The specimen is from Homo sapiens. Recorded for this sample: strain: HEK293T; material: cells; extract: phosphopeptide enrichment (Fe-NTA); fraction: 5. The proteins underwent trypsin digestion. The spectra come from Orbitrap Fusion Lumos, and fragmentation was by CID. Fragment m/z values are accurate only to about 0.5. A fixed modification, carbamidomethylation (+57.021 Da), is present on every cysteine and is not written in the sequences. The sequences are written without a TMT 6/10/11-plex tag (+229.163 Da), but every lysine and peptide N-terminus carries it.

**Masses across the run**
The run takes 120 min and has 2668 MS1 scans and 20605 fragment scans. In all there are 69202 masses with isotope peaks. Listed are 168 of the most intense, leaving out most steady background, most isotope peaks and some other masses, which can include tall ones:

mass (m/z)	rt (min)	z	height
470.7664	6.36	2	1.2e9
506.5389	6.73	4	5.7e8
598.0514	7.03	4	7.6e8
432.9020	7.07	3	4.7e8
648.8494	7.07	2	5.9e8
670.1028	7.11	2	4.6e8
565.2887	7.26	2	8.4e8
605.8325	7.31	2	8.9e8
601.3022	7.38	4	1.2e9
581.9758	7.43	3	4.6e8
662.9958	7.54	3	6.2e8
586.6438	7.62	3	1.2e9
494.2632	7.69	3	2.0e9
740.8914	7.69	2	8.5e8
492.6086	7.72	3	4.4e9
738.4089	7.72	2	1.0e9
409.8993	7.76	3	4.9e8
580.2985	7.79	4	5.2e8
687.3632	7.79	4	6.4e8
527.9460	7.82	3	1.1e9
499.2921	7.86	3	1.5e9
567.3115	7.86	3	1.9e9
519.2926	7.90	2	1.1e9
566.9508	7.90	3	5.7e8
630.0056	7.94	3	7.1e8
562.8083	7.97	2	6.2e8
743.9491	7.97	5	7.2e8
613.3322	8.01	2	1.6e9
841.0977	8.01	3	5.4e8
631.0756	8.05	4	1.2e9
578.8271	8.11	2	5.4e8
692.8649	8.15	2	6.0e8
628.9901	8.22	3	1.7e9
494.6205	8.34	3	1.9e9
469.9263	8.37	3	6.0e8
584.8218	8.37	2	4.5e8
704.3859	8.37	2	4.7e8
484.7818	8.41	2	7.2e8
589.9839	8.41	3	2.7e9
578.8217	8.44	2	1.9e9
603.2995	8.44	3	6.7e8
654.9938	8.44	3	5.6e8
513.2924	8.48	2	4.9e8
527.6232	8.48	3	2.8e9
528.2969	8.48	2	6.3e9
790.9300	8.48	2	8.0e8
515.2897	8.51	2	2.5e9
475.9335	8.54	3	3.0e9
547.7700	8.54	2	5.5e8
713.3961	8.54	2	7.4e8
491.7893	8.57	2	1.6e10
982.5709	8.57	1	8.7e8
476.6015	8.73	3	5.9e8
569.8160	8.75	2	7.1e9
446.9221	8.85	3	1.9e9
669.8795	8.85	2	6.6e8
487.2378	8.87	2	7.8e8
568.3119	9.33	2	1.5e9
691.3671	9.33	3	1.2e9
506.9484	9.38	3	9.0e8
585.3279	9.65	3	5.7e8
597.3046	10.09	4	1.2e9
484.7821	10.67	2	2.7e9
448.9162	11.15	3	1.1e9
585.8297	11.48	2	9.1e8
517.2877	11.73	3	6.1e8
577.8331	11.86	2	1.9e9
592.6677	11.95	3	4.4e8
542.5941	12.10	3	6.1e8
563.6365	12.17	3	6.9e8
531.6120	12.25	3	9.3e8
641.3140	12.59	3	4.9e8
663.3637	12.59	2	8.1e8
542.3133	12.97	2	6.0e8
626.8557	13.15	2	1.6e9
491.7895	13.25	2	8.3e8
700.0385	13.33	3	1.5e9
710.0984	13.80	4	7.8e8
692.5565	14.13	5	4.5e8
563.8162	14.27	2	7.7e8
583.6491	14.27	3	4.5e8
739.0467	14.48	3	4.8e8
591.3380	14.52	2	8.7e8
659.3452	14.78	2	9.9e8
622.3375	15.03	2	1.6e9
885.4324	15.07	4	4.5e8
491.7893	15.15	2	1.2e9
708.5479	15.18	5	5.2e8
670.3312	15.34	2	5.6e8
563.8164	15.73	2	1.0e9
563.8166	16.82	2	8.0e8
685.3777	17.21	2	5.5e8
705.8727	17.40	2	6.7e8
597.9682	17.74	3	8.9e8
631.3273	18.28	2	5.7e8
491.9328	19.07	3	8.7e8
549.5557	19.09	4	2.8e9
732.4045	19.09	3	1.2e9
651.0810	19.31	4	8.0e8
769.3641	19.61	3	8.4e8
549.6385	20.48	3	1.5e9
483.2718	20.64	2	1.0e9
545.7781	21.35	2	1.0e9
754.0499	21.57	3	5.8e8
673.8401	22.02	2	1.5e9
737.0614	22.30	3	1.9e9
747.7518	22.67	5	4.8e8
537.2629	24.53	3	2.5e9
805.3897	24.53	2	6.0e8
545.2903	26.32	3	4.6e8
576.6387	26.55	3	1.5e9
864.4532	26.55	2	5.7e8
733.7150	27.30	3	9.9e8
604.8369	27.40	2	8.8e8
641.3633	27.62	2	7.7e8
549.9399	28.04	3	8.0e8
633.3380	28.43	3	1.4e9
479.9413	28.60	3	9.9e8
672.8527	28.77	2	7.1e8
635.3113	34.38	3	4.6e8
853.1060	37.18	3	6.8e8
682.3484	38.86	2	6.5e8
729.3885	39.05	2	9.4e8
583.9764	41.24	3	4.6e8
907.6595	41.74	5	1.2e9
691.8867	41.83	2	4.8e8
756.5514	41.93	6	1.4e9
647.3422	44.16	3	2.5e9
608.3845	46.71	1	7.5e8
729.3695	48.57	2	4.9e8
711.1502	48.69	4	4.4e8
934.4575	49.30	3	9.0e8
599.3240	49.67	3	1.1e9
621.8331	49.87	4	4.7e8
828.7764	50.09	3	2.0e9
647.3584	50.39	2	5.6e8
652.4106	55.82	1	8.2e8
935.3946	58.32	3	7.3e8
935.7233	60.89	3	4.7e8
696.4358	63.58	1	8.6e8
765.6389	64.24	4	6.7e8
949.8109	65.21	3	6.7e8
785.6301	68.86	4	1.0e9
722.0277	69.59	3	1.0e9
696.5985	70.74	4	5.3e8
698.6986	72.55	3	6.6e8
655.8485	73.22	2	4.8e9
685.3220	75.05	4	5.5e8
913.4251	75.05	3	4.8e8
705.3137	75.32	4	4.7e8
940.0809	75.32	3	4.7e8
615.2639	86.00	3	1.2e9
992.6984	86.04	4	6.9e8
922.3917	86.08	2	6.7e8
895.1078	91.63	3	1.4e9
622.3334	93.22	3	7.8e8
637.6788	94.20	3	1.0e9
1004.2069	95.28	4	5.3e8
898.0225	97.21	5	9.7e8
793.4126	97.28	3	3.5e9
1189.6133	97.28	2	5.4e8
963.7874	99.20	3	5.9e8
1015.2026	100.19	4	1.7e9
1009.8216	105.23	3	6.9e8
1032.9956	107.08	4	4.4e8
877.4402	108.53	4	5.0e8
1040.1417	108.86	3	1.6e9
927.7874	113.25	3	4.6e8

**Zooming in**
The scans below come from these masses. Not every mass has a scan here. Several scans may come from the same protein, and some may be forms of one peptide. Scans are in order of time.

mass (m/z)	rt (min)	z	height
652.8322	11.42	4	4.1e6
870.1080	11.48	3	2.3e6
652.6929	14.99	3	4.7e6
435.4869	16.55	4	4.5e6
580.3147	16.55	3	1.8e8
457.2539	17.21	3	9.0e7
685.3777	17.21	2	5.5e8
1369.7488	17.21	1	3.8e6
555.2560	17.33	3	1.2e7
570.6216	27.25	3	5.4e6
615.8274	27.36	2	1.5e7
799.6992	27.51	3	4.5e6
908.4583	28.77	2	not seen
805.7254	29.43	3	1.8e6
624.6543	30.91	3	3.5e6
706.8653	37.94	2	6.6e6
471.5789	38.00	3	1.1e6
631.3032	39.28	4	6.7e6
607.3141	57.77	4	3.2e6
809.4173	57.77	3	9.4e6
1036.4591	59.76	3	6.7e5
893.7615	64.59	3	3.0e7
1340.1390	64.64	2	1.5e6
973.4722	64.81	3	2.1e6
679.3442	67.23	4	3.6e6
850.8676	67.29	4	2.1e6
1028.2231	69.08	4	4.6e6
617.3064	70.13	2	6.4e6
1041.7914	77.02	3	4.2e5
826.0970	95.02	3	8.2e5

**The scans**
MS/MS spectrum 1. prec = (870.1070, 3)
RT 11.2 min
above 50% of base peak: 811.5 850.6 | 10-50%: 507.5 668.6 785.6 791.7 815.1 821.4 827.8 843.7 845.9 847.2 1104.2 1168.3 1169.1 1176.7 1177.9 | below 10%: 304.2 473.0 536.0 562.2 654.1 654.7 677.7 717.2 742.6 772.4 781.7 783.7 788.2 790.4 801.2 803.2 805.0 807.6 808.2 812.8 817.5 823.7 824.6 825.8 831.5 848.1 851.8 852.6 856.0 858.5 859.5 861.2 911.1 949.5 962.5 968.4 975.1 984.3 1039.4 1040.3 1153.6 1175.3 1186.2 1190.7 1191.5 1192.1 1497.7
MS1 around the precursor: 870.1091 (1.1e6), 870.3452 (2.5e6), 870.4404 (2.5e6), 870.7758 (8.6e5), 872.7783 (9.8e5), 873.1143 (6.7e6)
Peptide call: KKS[+79.9663]GPPAPEEEEEEER
Match probability: 0.99
From: Sister chromatid cohesion protein PDS5 homolog B (PDS5B, Q9NTI5)
Fragment assignments:
304.2  y2
473.0  b2^2+
507.5  b3-H3PO4^2+
536.0  b4-H3PO4^2+
562.2  y4
668.6  b7-H3PO4^2+
717.2  b8-H3PO4^2+
781.7  b9-H3PO4^2+
803.2  y6-NH3
821.4  b9-H2O^2+
845.9  b10-H3PO4^2+
949.5  y7
962.5  y15-H3PO4^2+
975.1  b12-H3PO4^2+
1104.2  b14-H3PO4^2+
1175.3  y9
1497.7  y13

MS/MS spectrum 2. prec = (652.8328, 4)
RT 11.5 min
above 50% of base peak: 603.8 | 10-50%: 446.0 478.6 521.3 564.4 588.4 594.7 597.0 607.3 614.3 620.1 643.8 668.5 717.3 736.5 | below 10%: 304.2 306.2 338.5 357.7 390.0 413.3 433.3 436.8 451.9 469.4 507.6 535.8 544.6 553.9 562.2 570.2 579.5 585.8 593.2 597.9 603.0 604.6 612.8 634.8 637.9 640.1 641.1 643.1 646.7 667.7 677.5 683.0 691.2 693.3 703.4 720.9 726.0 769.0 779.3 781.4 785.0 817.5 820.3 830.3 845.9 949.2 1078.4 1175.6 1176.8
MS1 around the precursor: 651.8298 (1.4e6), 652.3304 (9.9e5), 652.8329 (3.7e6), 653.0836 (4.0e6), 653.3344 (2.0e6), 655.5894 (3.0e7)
The same neutral mass as scan 1, at another charge and at about the same time. Recurring here: scan 1's y2, y4 and y9.
Peptide call: KKS[+79.9663]GPPAPEEEEEEER
Match probability: 0.99
From: Sister chromatid cohesion protein PDS5 homolog B (PDS5B, Q9NTI5)
Fragment assignments:
304.2  y2
433.3  y3
507.6  b3-H3PO4^2+
535.8  b4-H3PO4^2+
562.2  y4
564.4  b10-H3PO4^3+
588.4  y9^2+
597.0  b10^3+
668.5  b7-H3PO4^2+
691.2  y5
717.3  b7^2+ or b8-H3PO4^2+
720.9  y12^2+
736.5  b14-H3PO4^3+
781.4  b9-H3PO4^2+
820.3  y6
1078.4  y8
1175.6  y9

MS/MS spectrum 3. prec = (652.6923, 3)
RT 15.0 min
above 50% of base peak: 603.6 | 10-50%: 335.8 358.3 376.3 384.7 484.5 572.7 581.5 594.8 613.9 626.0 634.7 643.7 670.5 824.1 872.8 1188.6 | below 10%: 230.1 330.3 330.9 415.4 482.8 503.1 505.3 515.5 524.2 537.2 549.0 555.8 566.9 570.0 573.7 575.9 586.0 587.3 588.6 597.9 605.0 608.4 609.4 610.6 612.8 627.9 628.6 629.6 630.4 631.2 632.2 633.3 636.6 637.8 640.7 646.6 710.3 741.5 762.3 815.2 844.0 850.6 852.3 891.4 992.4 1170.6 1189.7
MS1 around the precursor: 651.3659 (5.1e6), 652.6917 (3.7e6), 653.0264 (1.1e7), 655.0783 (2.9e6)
Peptide call: KT[+79.9663]PVTEQEEK
Match probability: 0.99
From: Sister chromatid cohesion protein PDS5 homolog B (PDS5B, Q9NTI5)
Fragment assignments:
335.8  b2-H3PO4^2+
358.3  y1-H2O
376.3  y1
384.7  b2^2+ or b3-H3PO4^2+
482.8  b4^2+
484.5  b5-H3PO4^2+
505.3  y2
549.0  b6-H3PO4^2+
587.3  b1
594.8  y8^2+
597.9  b6^2+
612.8  b7-H3PO4^2+
636.6  y9-H3PO4^2+
670.5  b2-H3PO4
762.3  y4
891.4  y5
992.4  y6
1188.6  y8
1189.7  y8 M+1

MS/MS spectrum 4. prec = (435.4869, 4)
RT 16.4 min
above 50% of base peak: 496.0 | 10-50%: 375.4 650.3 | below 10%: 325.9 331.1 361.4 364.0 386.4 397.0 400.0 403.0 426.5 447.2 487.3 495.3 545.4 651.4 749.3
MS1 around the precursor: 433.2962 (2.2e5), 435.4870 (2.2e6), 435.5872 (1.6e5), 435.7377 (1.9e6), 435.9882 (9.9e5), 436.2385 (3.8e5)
Peptide call: EQYVPPRS[+79.9663]PK
Match probability: 0.90
From: La-related protein 4 (LARP4, Q71RC2)
Fragment assignments:
375.4  b4^2+
487.3  b2
496.0  y6^2+
545.4  y7^2+
650.3  b3
651.4  b3 M+1
749.3  b4

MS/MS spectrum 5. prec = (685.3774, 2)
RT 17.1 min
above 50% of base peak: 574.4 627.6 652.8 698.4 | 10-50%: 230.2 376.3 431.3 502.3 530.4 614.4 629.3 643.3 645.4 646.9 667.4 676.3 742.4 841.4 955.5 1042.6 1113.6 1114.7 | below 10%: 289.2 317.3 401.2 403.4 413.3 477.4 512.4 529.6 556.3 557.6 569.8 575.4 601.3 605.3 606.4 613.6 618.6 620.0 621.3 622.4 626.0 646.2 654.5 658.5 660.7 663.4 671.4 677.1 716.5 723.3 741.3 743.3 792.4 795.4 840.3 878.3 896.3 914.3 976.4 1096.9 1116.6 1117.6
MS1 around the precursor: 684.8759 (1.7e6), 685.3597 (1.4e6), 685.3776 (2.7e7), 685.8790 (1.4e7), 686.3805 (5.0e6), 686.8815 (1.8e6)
Peptide call: SNVVS[+79.9663]PTK
Match probability: 0.99
From: La-related protein 4 (LARP4, Q71RC2)
Fragment assignments:
289.2  a1
317.3  b1
376.3  y1
413.3  b2-H2O
431.3  b2
477.4  y2
502.3  a3
512.4  b3-H2O
530.4  b3
556.3  y3-H2O
574.4  y3
575.4  y3 M+1
629.3  b4
676.3  p-H2O^2+
698.4  b5-H3PO4
723.3  y4-H2O
741.3  y4
742.4  y5-H3PO4
743.3  y5-H3PO4 M+1
795.4  b6-H3PO4
841.4  y6-H3PO4
955.5  y7-H3PO4
976.4  b7-H2O

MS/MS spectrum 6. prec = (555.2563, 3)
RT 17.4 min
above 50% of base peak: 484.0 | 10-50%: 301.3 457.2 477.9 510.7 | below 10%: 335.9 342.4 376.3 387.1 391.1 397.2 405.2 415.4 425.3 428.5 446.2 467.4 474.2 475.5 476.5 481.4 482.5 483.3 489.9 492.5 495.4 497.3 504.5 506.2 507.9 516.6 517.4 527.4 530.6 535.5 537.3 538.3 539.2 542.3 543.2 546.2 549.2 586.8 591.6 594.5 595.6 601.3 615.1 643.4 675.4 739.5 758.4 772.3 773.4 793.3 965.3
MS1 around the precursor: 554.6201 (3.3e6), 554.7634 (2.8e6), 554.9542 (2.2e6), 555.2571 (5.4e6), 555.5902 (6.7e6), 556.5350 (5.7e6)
Peptide call: MSS[+79.9663]PPSS[+79.9663]PQK
Match probability: 0.45
Alternatives: MS[+79.9663]SPPSS[+79.9663]PQK 0.20; MSSPPS[+79.9663]S[+79.9663]PQK 0.10; MSS[+79.9663]PPS[+79.9663]SPQK 0.05; another sequence or form 0.20
Same sequence; the site is what is uncertain.
From: Fibronectin type-III domain-containing protein 3A (FNDC3A, Q9Y2H6)
Fragment assignments for the leading candidate:
301.3  y3^2+
376.3  y1
601.3  y3
965.3  b7-H3PO4

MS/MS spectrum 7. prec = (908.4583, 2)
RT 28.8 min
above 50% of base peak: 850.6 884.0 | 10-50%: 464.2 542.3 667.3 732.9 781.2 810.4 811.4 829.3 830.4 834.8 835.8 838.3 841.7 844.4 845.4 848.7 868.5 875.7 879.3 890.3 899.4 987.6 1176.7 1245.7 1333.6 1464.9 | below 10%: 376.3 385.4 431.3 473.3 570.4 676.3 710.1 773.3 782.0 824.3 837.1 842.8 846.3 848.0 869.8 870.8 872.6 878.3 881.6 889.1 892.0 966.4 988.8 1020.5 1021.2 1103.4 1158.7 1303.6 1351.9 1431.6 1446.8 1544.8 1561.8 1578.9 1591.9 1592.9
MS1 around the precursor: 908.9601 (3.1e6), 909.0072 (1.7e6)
Peptide call: SRS[+79.9663]PLHPMSEIPR
Match probability: 0.99
From: E3 ubiquitin-protein ligase RLIM (RLIM, Q9NVW2)
Fragment assignments:
385.4  y3
473.3  b2
542.3  b3-H3PO4
829.3  y7
830.4  y7 M+1
850.6  b5
899.4  p-H2O^2+
966.4  y8
987.6  b6
1158.7  y10-H2O
1176.7  y10
1245.7  y11-H3PO4
1333.6  b10-H3PO4
1431.6  b10
1446.8  b11-H3PO4
1544.8  b11

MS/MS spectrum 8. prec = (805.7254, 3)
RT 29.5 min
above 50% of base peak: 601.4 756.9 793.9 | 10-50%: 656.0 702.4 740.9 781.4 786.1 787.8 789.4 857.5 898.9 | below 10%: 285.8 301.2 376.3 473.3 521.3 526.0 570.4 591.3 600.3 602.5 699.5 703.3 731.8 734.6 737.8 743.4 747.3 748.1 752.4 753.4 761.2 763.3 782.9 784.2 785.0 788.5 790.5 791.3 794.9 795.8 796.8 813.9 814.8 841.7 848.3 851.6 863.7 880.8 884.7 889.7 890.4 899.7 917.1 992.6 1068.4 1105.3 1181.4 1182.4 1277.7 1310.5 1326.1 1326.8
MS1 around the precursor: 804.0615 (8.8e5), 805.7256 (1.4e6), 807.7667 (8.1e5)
Peptide call: AESPES[+79.9663]SAIESTQSTPQK
Match probability: 0.40
Alternatives: AES[+79.9663]PESSAIESTQSTPQK 0.35; AESPESS[+79.9663]AIESTQSTPQK 0.20
Same sequence; the site is what is uncertain.
From: Sister chromatid cohesion protein PDS5 homolog B (PDS5B, Q9NTI5)
Fragment assignments for the leading candidate:
301.2  b1
376.3  y1
591.3  b9^2+
601.4  y3
602.5  y3 M+1
656.0  b10^2+
702.4  y4
703.3  y4 M+1
740.9  b12-H2O^2+
743.4  b5
753.4  y12^2+
787.8  y13-H3PO4^2+
789.4  y5
790.5  y5 M+1
813.9  b13^2+
848.3  b14-H2O^2+
857.5  b14^2+
898.9  b15-H2O^2+
1068.4  b8
1181.4  b9
1182.4  b9 M+1
1310.5  b10

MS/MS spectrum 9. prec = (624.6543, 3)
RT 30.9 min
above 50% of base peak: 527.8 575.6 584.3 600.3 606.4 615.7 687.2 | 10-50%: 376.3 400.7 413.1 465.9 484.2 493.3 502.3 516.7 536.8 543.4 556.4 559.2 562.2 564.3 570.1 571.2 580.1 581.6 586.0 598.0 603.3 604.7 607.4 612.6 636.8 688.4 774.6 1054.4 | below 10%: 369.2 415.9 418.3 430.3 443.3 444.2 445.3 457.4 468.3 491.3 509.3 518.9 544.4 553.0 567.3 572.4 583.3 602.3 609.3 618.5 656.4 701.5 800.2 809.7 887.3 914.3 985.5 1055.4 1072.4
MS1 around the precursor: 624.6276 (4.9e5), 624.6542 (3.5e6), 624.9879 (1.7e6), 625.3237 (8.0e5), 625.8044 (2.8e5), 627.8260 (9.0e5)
Peptide call: GGVTGSPEASISGS[+79.9663]K
Match probability: 0.95
From: Neuroblast differentiation-associated protein AHNAK (AHNAK, Q09666)
Fragment assignments:
376.3  y1
400.7  y5^2+
443.3  b3
484.2  b9-H2O^2+
493.3  b9^2+
502.3  y3-H3PO4
527.8  b10-H2O^2+
536.8  b10^2+
543.4  y2
583.3  y3-NH3 or b5-H2O
600.3  y3
636.8  b12^2+ or y10^2+
687.2  y4
800.2  y5
887.3  y6
914.3  b8
985.5  b9
1072.4  b10

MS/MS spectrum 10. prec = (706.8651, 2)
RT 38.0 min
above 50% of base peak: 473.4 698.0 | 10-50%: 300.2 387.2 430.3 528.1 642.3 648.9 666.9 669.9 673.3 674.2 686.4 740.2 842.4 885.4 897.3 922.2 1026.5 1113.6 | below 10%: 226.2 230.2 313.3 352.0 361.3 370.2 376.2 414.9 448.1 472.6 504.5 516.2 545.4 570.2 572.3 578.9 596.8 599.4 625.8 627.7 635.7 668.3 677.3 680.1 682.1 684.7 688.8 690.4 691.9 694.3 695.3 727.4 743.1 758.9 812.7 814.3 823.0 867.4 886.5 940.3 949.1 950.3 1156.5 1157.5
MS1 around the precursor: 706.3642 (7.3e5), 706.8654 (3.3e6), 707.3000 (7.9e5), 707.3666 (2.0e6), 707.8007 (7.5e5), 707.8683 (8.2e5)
Peptide call: MS[+79.9663]PDTVPK
Match probability: 0.99
From: Centrosome-associated protein ALMS1 (ALMS1, Q8TCU4)
Fragment assignments:
361.3  b1
376.2  y1
430.3  b2-H3PO4
473.4  y2
528.1  b2
572.3  y3
642.3  b4-H3PO4
673.3  y4
698.0  p-H2O^2+
740.2  b4
743.1  b5-H3PO4
842.4  b6-H3PO4
867.4  y6-H2O
885.4  y6
886.5  y6 M+1
922.2  b6-H2O
940.3  b6

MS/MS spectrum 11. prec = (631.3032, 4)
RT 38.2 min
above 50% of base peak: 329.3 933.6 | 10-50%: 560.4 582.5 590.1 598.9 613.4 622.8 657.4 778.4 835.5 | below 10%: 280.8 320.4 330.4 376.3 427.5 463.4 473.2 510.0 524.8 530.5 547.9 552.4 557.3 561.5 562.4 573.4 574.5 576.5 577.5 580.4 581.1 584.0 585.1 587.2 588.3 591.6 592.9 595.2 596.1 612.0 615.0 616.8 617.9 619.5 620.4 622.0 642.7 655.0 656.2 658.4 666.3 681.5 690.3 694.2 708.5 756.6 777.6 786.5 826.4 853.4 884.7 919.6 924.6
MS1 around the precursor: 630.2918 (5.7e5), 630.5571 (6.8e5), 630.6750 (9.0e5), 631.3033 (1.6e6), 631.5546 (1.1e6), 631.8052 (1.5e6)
Peptide call: SRS[+79.9663]QSRS[+79.9663]NS[+79.9663]PLPVPPSK
Match probability: 0.25
Alternatives: SRS[+79.9663]QS[+79.9663]RSNS[+79.9663]PLPVPPSK 0.25; SRSQS[+79.9663]RS[+79.9663]NS[+79.9663]PLPVPPSK 0.20; S[+79.9663]RSQSRS[+79.9663]NS[+79.9663]PLPVPPSK 0.05; another sequence or form 0.25
Same sequence; the site is what is uncertain.
From: Serine/arginine-rich splicing factor 6 (SRSF6, Q13247), if the peptide is right
Fragment assignments for the leading candidate:
329.3  y4^2+
376.3  y1
463.4  y2
560.4  y3
561.5  y3 M+1
657.4  y4
658.4  y4 M+1
681.5  b9-H3PO4^2+
778.4  b10^2+
786.5  b11-H3PO4^2+
835.5  b11^2+ or y6-H2O
884.7  b13-H3PO4^2+
933.6  b13^2+

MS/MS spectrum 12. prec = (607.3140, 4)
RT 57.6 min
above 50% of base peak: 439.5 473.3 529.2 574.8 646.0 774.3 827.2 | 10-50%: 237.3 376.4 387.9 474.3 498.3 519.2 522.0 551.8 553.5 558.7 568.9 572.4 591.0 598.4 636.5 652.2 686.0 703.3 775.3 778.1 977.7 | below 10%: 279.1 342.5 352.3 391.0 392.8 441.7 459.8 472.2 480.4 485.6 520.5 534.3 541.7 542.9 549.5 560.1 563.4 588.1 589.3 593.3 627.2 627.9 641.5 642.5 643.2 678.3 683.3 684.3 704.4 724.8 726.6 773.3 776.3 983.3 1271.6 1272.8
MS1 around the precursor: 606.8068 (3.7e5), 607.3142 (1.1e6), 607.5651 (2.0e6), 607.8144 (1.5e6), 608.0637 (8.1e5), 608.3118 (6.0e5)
Peptide call: TDQEAPNASQPT[+79.9663]PPPLPK
Match probability: 0.90
Alternatives: TDQEAPNAS[+79.9663]QPTPPPLPK 0.10
Same sequence; the site is what is uncertain.
From: Inactive tyrosine-protein kinase PEAK1 (PEAK1, Q9H792)
Fragment assignments for the leading candidate:
237.3  y2^2+
342.5  y4^2+
352.3  b4^2+
376.4  y1
387.9  b5^2+
391.0  y5^2+
439.5  y6^2+
473.3  y2
474.3  y2 M+1
563.4  b9-H2O^2+
572.4  b9^2+
593.3  y9-H3PO4^2+
636.5  b10^2+
683.3  y4
686.0  y10^2+
703.3  b4
704.4  b4 M+1
726.6  b12-H3PO4^2+
774.3  b5
778.1  y13-H3PO4^2+ or y12^2+
827.2  y13^2+
977.7  b16^2+
1271.6  b10

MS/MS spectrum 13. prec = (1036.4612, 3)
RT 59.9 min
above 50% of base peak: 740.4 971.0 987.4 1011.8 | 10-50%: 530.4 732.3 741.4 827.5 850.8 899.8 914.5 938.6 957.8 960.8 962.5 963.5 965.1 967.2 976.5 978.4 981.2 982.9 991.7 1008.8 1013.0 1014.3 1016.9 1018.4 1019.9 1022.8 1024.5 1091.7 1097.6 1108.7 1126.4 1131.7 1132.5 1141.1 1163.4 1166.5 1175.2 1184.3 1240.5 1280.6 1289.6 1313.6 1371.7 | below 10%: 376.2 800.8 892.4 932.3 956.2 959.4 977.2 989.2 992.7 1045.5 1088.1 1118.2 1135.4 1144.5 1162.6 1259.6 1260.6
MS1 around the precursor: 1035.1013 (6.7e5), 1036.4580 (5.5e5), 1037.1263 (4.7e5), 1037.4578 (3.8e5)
Peptide call: LDSSEMDHS[+79.9663]ENEDYTMSSPLPGK
Match probability: 0.70
Alternatives: LDSS[+79.9663]EMDHSENEDYTMSSPLPGK 0.10; LDS[+79.9663]SEMDHSENEDYTMSSPLPGK 0.10
Same sequence; the site is what is uncertain.
From: Sister chromatid cohesion protein PDS5 homolog B (PDS5B, Q9NTI5)
Fragment assignments for the leading candidate:
376.2  y1
530.4  y3
740.4  y5
741.4  y5 M+1
827.5  y6
850.8  b13-H3PO4^2+
892.4  b6
899.8  b13^2+
914.5  y7
981.2  b14^2+
1045.5  y8
1097.6  b16^2+
1108.7  y17^2+
1135.4  b18-H3PO4^2+
1141.1  b17^2+
1144.5  b8
1184.3  b18^2+ or b19-H3PO4^2+
1240.5  b20-H3PO4^2+
1280.6  b20-H2O^2+

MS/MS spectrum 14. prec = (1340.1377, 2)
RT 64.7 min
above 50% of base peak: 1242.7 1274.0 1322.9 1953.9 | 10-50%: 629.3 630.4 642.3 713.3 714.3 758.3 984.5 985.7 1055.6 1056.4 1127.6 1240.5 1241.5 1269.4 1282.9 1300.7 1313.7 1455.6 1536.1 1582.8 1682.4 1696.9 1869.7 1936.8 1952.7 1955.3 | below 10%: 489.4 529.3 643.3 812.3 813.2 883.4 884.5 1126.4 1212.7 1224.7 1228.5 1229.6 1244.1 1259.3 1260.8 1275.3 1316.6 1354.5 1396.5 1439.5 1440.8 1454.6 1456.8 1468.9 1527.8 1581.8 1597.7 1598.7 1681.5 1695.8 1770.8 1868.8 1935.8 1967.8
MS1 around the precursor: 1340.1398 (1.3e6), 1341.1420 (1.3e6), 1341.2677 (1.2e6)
Peptide call: ASTAS[+79.9663]PCNNNINAATAVALQEPR
Match probability: 0.90
From: La-related protein 4 (LARP4, Q71RC2)
Fragment assignments:
489.4  b3
529.3  y4
629.3  b5-H3PO4
630.4  b5-H3PO4 M+1
642.3  y5
643.3  y5 M+1
713.3  y6
714.3  y6 M+1
883.4  y8
884.5  y8 M+1
984.5  y9
1055.6  y10
1056.4  y10 M+1
1126.4  y11
1228.5  b10-H3PO4
1229.6  b10-H3PO4 M+1
1240.5  y12
1241.5  y12 M+1
1439.5  b11
1455.6  b12-H3PO4
1456.8  b12-H3PO4 M+1
1581.8  y15
1597.7  b14-H3PO4
1695.8  y16 or b14
1868.8  b17-H3PO4
1935.8  y18-NH3
1936.8  y18-NH3 M+1

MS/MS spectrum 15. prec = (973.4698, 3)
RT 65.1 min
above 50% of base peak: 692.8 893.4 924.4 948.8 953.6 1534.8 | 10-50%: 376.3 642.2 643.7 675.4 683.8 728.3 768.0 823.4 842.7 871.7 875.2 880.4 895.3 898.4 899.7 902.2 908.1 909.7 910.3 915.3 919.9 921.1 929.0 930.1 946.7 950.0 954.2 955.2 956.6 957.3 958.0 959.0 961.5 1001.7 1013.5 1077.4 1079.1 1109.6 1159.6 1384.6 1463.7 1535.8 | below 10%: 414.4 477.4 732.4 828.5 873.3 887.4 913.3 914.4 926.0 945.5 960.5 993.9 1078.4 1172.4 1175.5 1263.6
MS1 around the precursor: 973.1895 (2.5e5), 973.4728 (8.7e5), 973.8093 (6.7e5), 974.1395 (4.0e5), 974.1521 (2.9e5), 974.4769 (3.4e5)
Peptide call: SLFTSQPSGEAEAPQTTDS[+79.9663]PTTK
Match probability: 0.95
From: Inactive tyrosine-protein kinase PEAK1 (PEAK1, Q9H792)
Fragment assignments:
376.3  y1
477.4  y2
675.4  y4
692.8  y10^2+
728.3  y11^2+
732.4  b12^2+
768.0  b13^2+
828.5  y13^2+
880.4  b15^2+
893.4  b6 or y14^2+
960.5  y7-H3PO4
1013.5  y17^2+
1077.4  b8 or y18^2+
1159.6  y8
1263.6  b10
1384.6  y10
1463.7  b12
1534.8  b13
1535.8  b13 M+1

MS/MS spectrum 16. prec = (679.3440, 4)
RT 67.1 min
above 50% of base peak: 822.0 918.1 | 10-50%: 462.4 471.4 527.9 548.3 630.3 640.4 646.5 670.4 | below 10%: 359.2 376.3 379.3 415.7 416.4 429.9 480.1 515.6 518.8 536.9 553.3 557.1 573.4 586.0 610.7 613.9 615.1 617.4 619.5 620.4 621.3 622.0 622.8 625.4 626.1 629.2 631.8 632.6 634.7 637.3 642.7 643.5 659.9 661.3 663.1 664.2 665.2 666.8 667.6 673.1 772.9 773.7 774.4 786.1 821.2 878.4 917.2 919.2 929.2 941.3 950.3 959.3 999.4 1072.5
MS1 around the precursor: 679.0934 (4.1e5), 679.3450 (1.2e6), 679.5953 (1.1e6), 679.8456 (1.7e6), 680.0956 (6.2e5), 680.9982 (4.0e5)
Peptide call: DGLNQTTIPVS[+79.9663]PPS[+79.9663]TTKPSR
Match probability: 0.30
Alternatives: DGLNQTTIPVS[+79.9663]PPST[+79.9663]TKPSR 0.20; DGLNQTTIPVS[+79.9663]PPSTT[+79.9663]KPSR 0.20; DGLNQTTIPVS[+79.9663]PPSTTKPS[+79.9663]R 0.15; another sequence or form 0.15
Same sequence; the site is what is uncertain.
From: La-related protein 4 (LARP4, Q71RC2)
Fragment assignments for the leading candidate:
359.2  y3
548.3  y12^3+
640.4  y9^2+
822.0  y12^2+
878.4  y13^2+
929.2  y14^2+
1072.5  b8

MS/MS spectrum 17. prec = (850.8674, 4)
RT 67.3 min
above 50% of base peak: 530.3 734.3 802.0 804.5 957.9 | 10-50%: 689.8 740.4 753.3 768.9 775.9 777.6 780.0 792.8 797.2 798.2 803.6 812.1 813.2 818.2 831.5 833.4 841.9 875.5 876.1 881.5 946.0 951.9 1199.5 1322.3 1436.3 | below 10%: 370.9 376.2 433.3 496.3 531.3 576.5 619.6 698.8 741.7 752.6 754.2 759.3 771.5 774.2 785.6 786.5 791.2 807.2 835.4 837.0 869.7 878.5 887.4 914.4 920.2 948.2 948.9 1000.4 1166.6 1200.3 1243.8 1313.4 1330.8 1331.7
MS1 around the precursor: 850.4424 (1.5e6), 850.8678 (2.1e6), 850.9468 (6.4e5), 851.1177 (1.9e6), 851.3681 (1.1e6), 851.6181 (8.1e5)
Peptide call: GRLDS[+79.9663]S[+79.9663]EMDHSENEDYTMSSPLPGK
Match probability: 0.15
Alternatives: GRLDSSEMDHS[+79.9663]ENEDYTMSS[+79.9663]PLPGK 0.15; GRLDSSEMDHS[+79.9663]ENEDYT[+79.9663]MSSPLPGK 0.15; GRLDSS[+79.9663]EMDHS[+79.9663]ENEDYTMSSPLPGK 0.10; another sequence or form 0.45
Same sequence; the site is what is uncertain.
From: Sister chromatid cohesion protein PDS5 homolog B (PDS5B, Q9NTI5), if the peptide is right
Fragment assignments for the leading candidate:
376.2  y1
433.3  y2
530.3  y3
531.3  y3 M+1
740.4  y5
759.3  b10^2+
768.9  y12-NH3^2+ or y12-H2O^2+
777.6  y12^2+
797.2  b18-H3PO4^3+
818.2  b12-H3PO4^2+
875.5  b13-H3PO4^2+
914.4  y7
957.9  b22^3+
1243.8  b18^2+
1322.3  b20-H2O^2+
1436.3  b22^2+

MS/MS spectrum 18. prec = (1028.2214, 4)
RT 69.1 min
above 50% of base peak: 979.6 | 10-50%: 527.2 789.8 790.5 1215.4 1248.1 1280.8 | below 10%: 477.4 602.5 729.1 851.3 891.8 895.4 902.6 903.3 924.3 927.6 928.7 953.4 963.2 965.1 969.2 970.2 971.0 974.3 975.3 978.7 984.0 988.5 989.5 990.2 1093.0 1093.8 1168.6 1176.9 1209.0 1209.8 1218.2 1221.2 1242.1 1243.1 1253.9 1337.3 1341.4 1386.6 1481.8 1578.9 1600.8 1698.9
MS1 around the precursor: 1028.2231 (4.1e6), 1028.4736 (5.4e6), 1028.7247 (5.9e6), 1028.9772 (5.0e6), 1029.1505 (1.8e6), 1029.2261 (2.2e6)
Peptide call: KVQIPVSRPDPEPVS[+79.9663]DNEEDS[+79.9663]YDEEIHDPR
Match probability: 0.70
Alternatives: KVQIPVSRPDPEPVS[+79.9663]DNEEDSY[+79.9663]DEEIHDPR 0.10; KVQIPVSRPDPEPVSDNEEDS[+79.9663]Y[+79.9663]DEEIHDPR 0.10
Same sequence; the site is what is uncertain.
From: Tight junction protein 1 (TJP1, Q07157)
Fragment assignments for the leading candidate:
527.2  b10^3+
790.5  b10^2+
891.8  b20-H3PO4^3+
924.3  b20^3+
979.6  b21^3+
1218.2  y19^2+
1242.1  b27^3+
1248.1  b28-H3PO4^3+

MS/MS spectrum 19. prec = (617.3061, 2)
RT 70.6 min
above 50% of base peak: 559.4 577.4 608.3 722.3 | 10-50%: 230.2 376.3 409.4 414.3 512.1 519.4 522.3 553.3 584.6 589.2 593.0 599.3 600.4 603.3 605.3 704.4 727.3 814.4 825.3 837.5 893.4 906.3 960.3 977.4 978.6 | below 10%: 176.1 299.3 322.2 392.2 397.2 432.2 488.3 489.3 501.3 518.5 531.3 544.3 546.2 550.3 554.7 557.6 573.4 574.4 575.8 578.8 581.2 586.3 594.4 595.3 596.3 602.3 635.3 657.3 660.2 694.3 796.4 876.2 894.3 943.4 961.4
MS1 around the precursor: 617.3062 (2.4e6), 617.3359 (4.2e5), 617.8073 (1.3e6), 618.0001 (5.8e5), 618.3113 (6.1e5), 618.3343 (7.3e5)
Peptide call: S[+79.9663]DSLLSFR
Match probability: 0.99
From: Cdc42 effector protein 1 (CDC42EP1, Q00587)
Fragment assignments:
322.2  y2
392.2  y3-NH3
397.2  b1
409.4  y3
414.3  b2-H3PO4
501.3  b3-H3PO4
512.1  b2
522.3  y4
581.2  b3-H2O
599.3  b3
600.4  b3 M+1
608.3  p-H2O^2+
635.3  y5
694.3  b4-H2O
704.4  y6-H2O
722.3  y6
727.3  b5-H3PO4
814.4  b6-H3PO4
825.3  b5
837.5  y7

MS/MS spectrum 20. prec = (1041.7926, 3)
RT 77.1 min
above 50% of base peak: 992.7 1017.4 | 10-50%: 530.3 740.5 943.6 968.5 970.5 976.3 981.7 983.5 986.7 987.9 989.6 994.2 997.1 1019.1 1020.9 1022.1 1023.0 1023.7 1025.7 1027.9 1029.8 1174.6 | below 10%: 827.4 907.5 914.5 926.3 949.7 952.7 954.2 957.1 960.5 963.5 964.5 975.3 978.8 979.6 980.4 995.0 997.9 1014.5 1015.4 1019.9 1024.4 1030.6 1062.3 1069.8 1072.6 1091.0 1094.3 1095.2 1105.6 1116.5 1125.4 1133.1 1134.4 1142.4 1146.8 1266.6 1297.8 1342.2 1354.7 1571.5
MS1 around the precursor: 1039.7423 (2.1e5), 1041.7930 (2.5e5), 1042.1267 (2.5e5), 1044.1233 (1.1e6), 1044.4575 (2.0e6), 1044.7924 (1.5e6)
Peptide call: LDSSEM[+15.9949]DHSENEDYTMSS[+79.9663]PLPGK
Match probability: 0.50
Alternatives: LDSSEM[+15.9949]DHS[+79.9663]ENEDYTMSSPLPGK 0.20; LDSSEM[+15.9949]DHSENEDYTMS[+79.9663]SPLPGK 0.10; another sequence or form 0.20
Same sequence; the site is what is uncertain.
From: Sister chromatid cohesion protein PDS5 homolog B (PDS5B, Q9NTI5), if the peptide is right
Fragment assignments for the leading candidate:
530.3  y3
740.5  y5
907.5  y6
949.7  b14^2+
1125.4  y8
1133.1  y18-H3PO4^2+
1142.4  b8-H2O
1297.8  b20^2+
1342.2  y22-H3PO4^2+

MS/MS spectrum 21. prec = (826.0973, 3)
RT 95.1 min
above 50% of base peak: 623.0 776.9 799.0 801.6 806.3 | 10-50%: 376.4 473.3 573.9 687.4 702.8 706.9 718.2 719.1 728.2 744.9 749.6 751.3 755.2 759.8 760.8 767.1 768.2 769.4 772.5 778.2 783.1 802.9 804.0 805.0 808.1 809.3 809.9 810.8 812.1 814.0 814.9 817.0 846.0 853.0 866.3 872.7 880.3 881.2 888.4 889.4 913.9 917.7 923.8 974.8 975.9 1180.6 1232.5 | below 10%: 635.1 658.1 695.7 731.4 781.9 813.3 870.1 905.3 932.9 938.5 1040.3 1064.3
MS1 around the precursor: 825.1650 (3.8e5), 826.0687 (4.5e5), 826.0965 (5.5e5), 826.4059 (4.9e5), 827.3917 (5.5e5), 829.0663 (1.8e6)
Peptide call: M[+15.9949]AS[+79.9663]PPAPSPAPPAIS[+79.9663]PIIK
Match probability: 0.95
From: Cdc42 effector protein 1 (CDC42EP1, Q00587)
Fragment assignments:
376.4  y1
623.0  y9^2+
658.1  y11-H3PO4^2+ or y10^2+
706.9  y11^2+
799.0  y13^2+
806.3  b14^2+
866.3  y5
880.3  b6
881.2  b6 M+1
1064.3  b8
1232.5  b10

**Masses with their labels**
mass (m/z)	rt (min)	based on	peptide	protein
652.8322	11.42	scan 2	KKS[+79.9663]GPPAPEEEEEEER	PDS5B
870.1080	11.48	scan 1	KKS[+79.9663]GPPAPEEEEEEER	PDS5B
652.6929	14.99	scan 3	KT[+79.9663]PVTEQEEK	PDS5B
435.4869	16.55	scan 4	EQYVPPRS[+79.9663]PK	LARP4
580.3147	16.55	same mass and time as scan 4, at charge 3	EQYVPPRS[+79.9663]PK	LARP4
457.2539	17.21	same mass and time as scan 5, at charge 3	SNVVS[+79.9663]PTK	LARP4
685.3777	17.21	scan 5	SNVVS[+79.9663]PTK	LARP4
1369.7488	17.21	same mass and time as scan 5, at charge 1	SNVVS[+79.9663]PTK	LARP4
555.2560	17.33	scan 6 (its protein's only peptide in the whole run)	MSS[+79.9663]PPSS[+79.9663]PQK (site uncertain)	FNDC3A (rests on one peptide)
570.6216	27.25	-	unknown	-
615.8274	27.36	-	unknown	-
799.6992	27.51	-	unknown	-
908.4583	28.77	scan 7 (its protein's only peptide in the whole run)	SRS[+79.9663]PLHPMSEIPR	RLIM (rests on one peptide)
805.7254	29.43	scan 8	AESPES[+79.9663]SAIESTQSTPQK (site uncertain)	PDS5B
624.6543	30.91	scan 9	GGVTGSPEASISGS[+79.9663]K	AHNAK
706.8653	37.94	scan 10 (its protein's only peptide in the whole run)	MS[+79.9663]PDTVPK	ALMS1 (rests on one peptide)
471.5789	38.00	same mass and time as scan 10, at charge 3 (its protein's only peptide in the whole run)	MS[+79.9663]PDTVPK	ALMS1 (rests on one peptide)
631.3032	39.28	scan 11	SRS[+79.9663]QSRS[+79.9663]NS[+79.9663]PLPVPPSK (only a guess)	SRSF6, if the peptide is right
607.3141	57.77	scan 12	TDQEAPNASQPT[+79.9663]PPPLPK (site uncertain)	PEAK1
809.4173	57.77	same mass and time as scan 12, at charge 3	TDQEAPNASQPT[+79.9663]PPPLPK (site uncertain)	PEAK1
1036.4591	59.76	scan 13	LDSSEMDHS[+79.9663]ENEDYTMSSPLPGK (site uncertain)	PDS5B
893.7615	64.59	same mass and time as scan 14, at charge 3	ASTAS[+79.9663]PCNNNINAATAVALQEPR	LARP4
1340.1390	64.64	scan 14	ASTAS[+79.9663]PCNNNINAATAVALQEPR	LARP4
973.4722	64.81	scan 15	SLFTSQPSGEAEAPQTTDS[+79.9663]PTTK	PEAK1
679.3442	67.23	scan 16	DGLNQTTIPVS[+79.9663]PPS[+79.9663]TTKPSR (site uncertain)	LARP4
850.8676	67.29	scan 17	GRLDS[+79.9663]S[+79.9663]EMDHSENEDYTMSSPLPGK (only a guess)	PDS5B, if the peptide is right
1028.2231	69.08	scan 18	KVQIPVSRPDPEPVS[+79.9663]DNEEDS[+79.9663]YDEEIHDPR (site uncertain)	TJP1
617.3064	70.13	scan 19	S[+79.9663]DSLLSFR	CDC42EP1
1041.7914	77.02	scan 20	LDSSEM[+15.9949]DHSENEDYTMSS[+79.9663]PLPGK (only a guess)	PDS5B, if the peptide is right
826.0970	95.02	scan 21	M[+15.9949]AS[+79.9663]PPAPSPAPPAIS[+79.9663]PIIK	CDC42EP1

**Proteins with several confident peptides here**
- Scans 1, 2, 3, 8 and 13: 4 peptides of Sister chromatid cohesion protein PDS5 homolog B (PDS5B, Q9NTI5). These scans cover residues 1174-1196, 1219-1228, 1317-1332 and 1356-1373 of its 1447 residues. Scans 17 and 20 may belong here too.
- Scans 4, 5, 14 and 16: 4 peptides of La-related protein 4 (LARP4, Q71RC2). These scans cover residues 573-615, 643-650 and 715-724 of its 724 residues.
- Scans 12 and 15: 2 peptides of Inactive tyrosine-protein kinase PEAK1 (PEAK1, Q9H792). These scans cover residues 819-841 and 1140-1157 of its 1746 residues.
- Scans 19 and 21: 2 peptides of Cdc42 effector protein 1 (CDC42EP1, Q00587). These scans cover residues 99-117 and 190-197 of its 391 residues.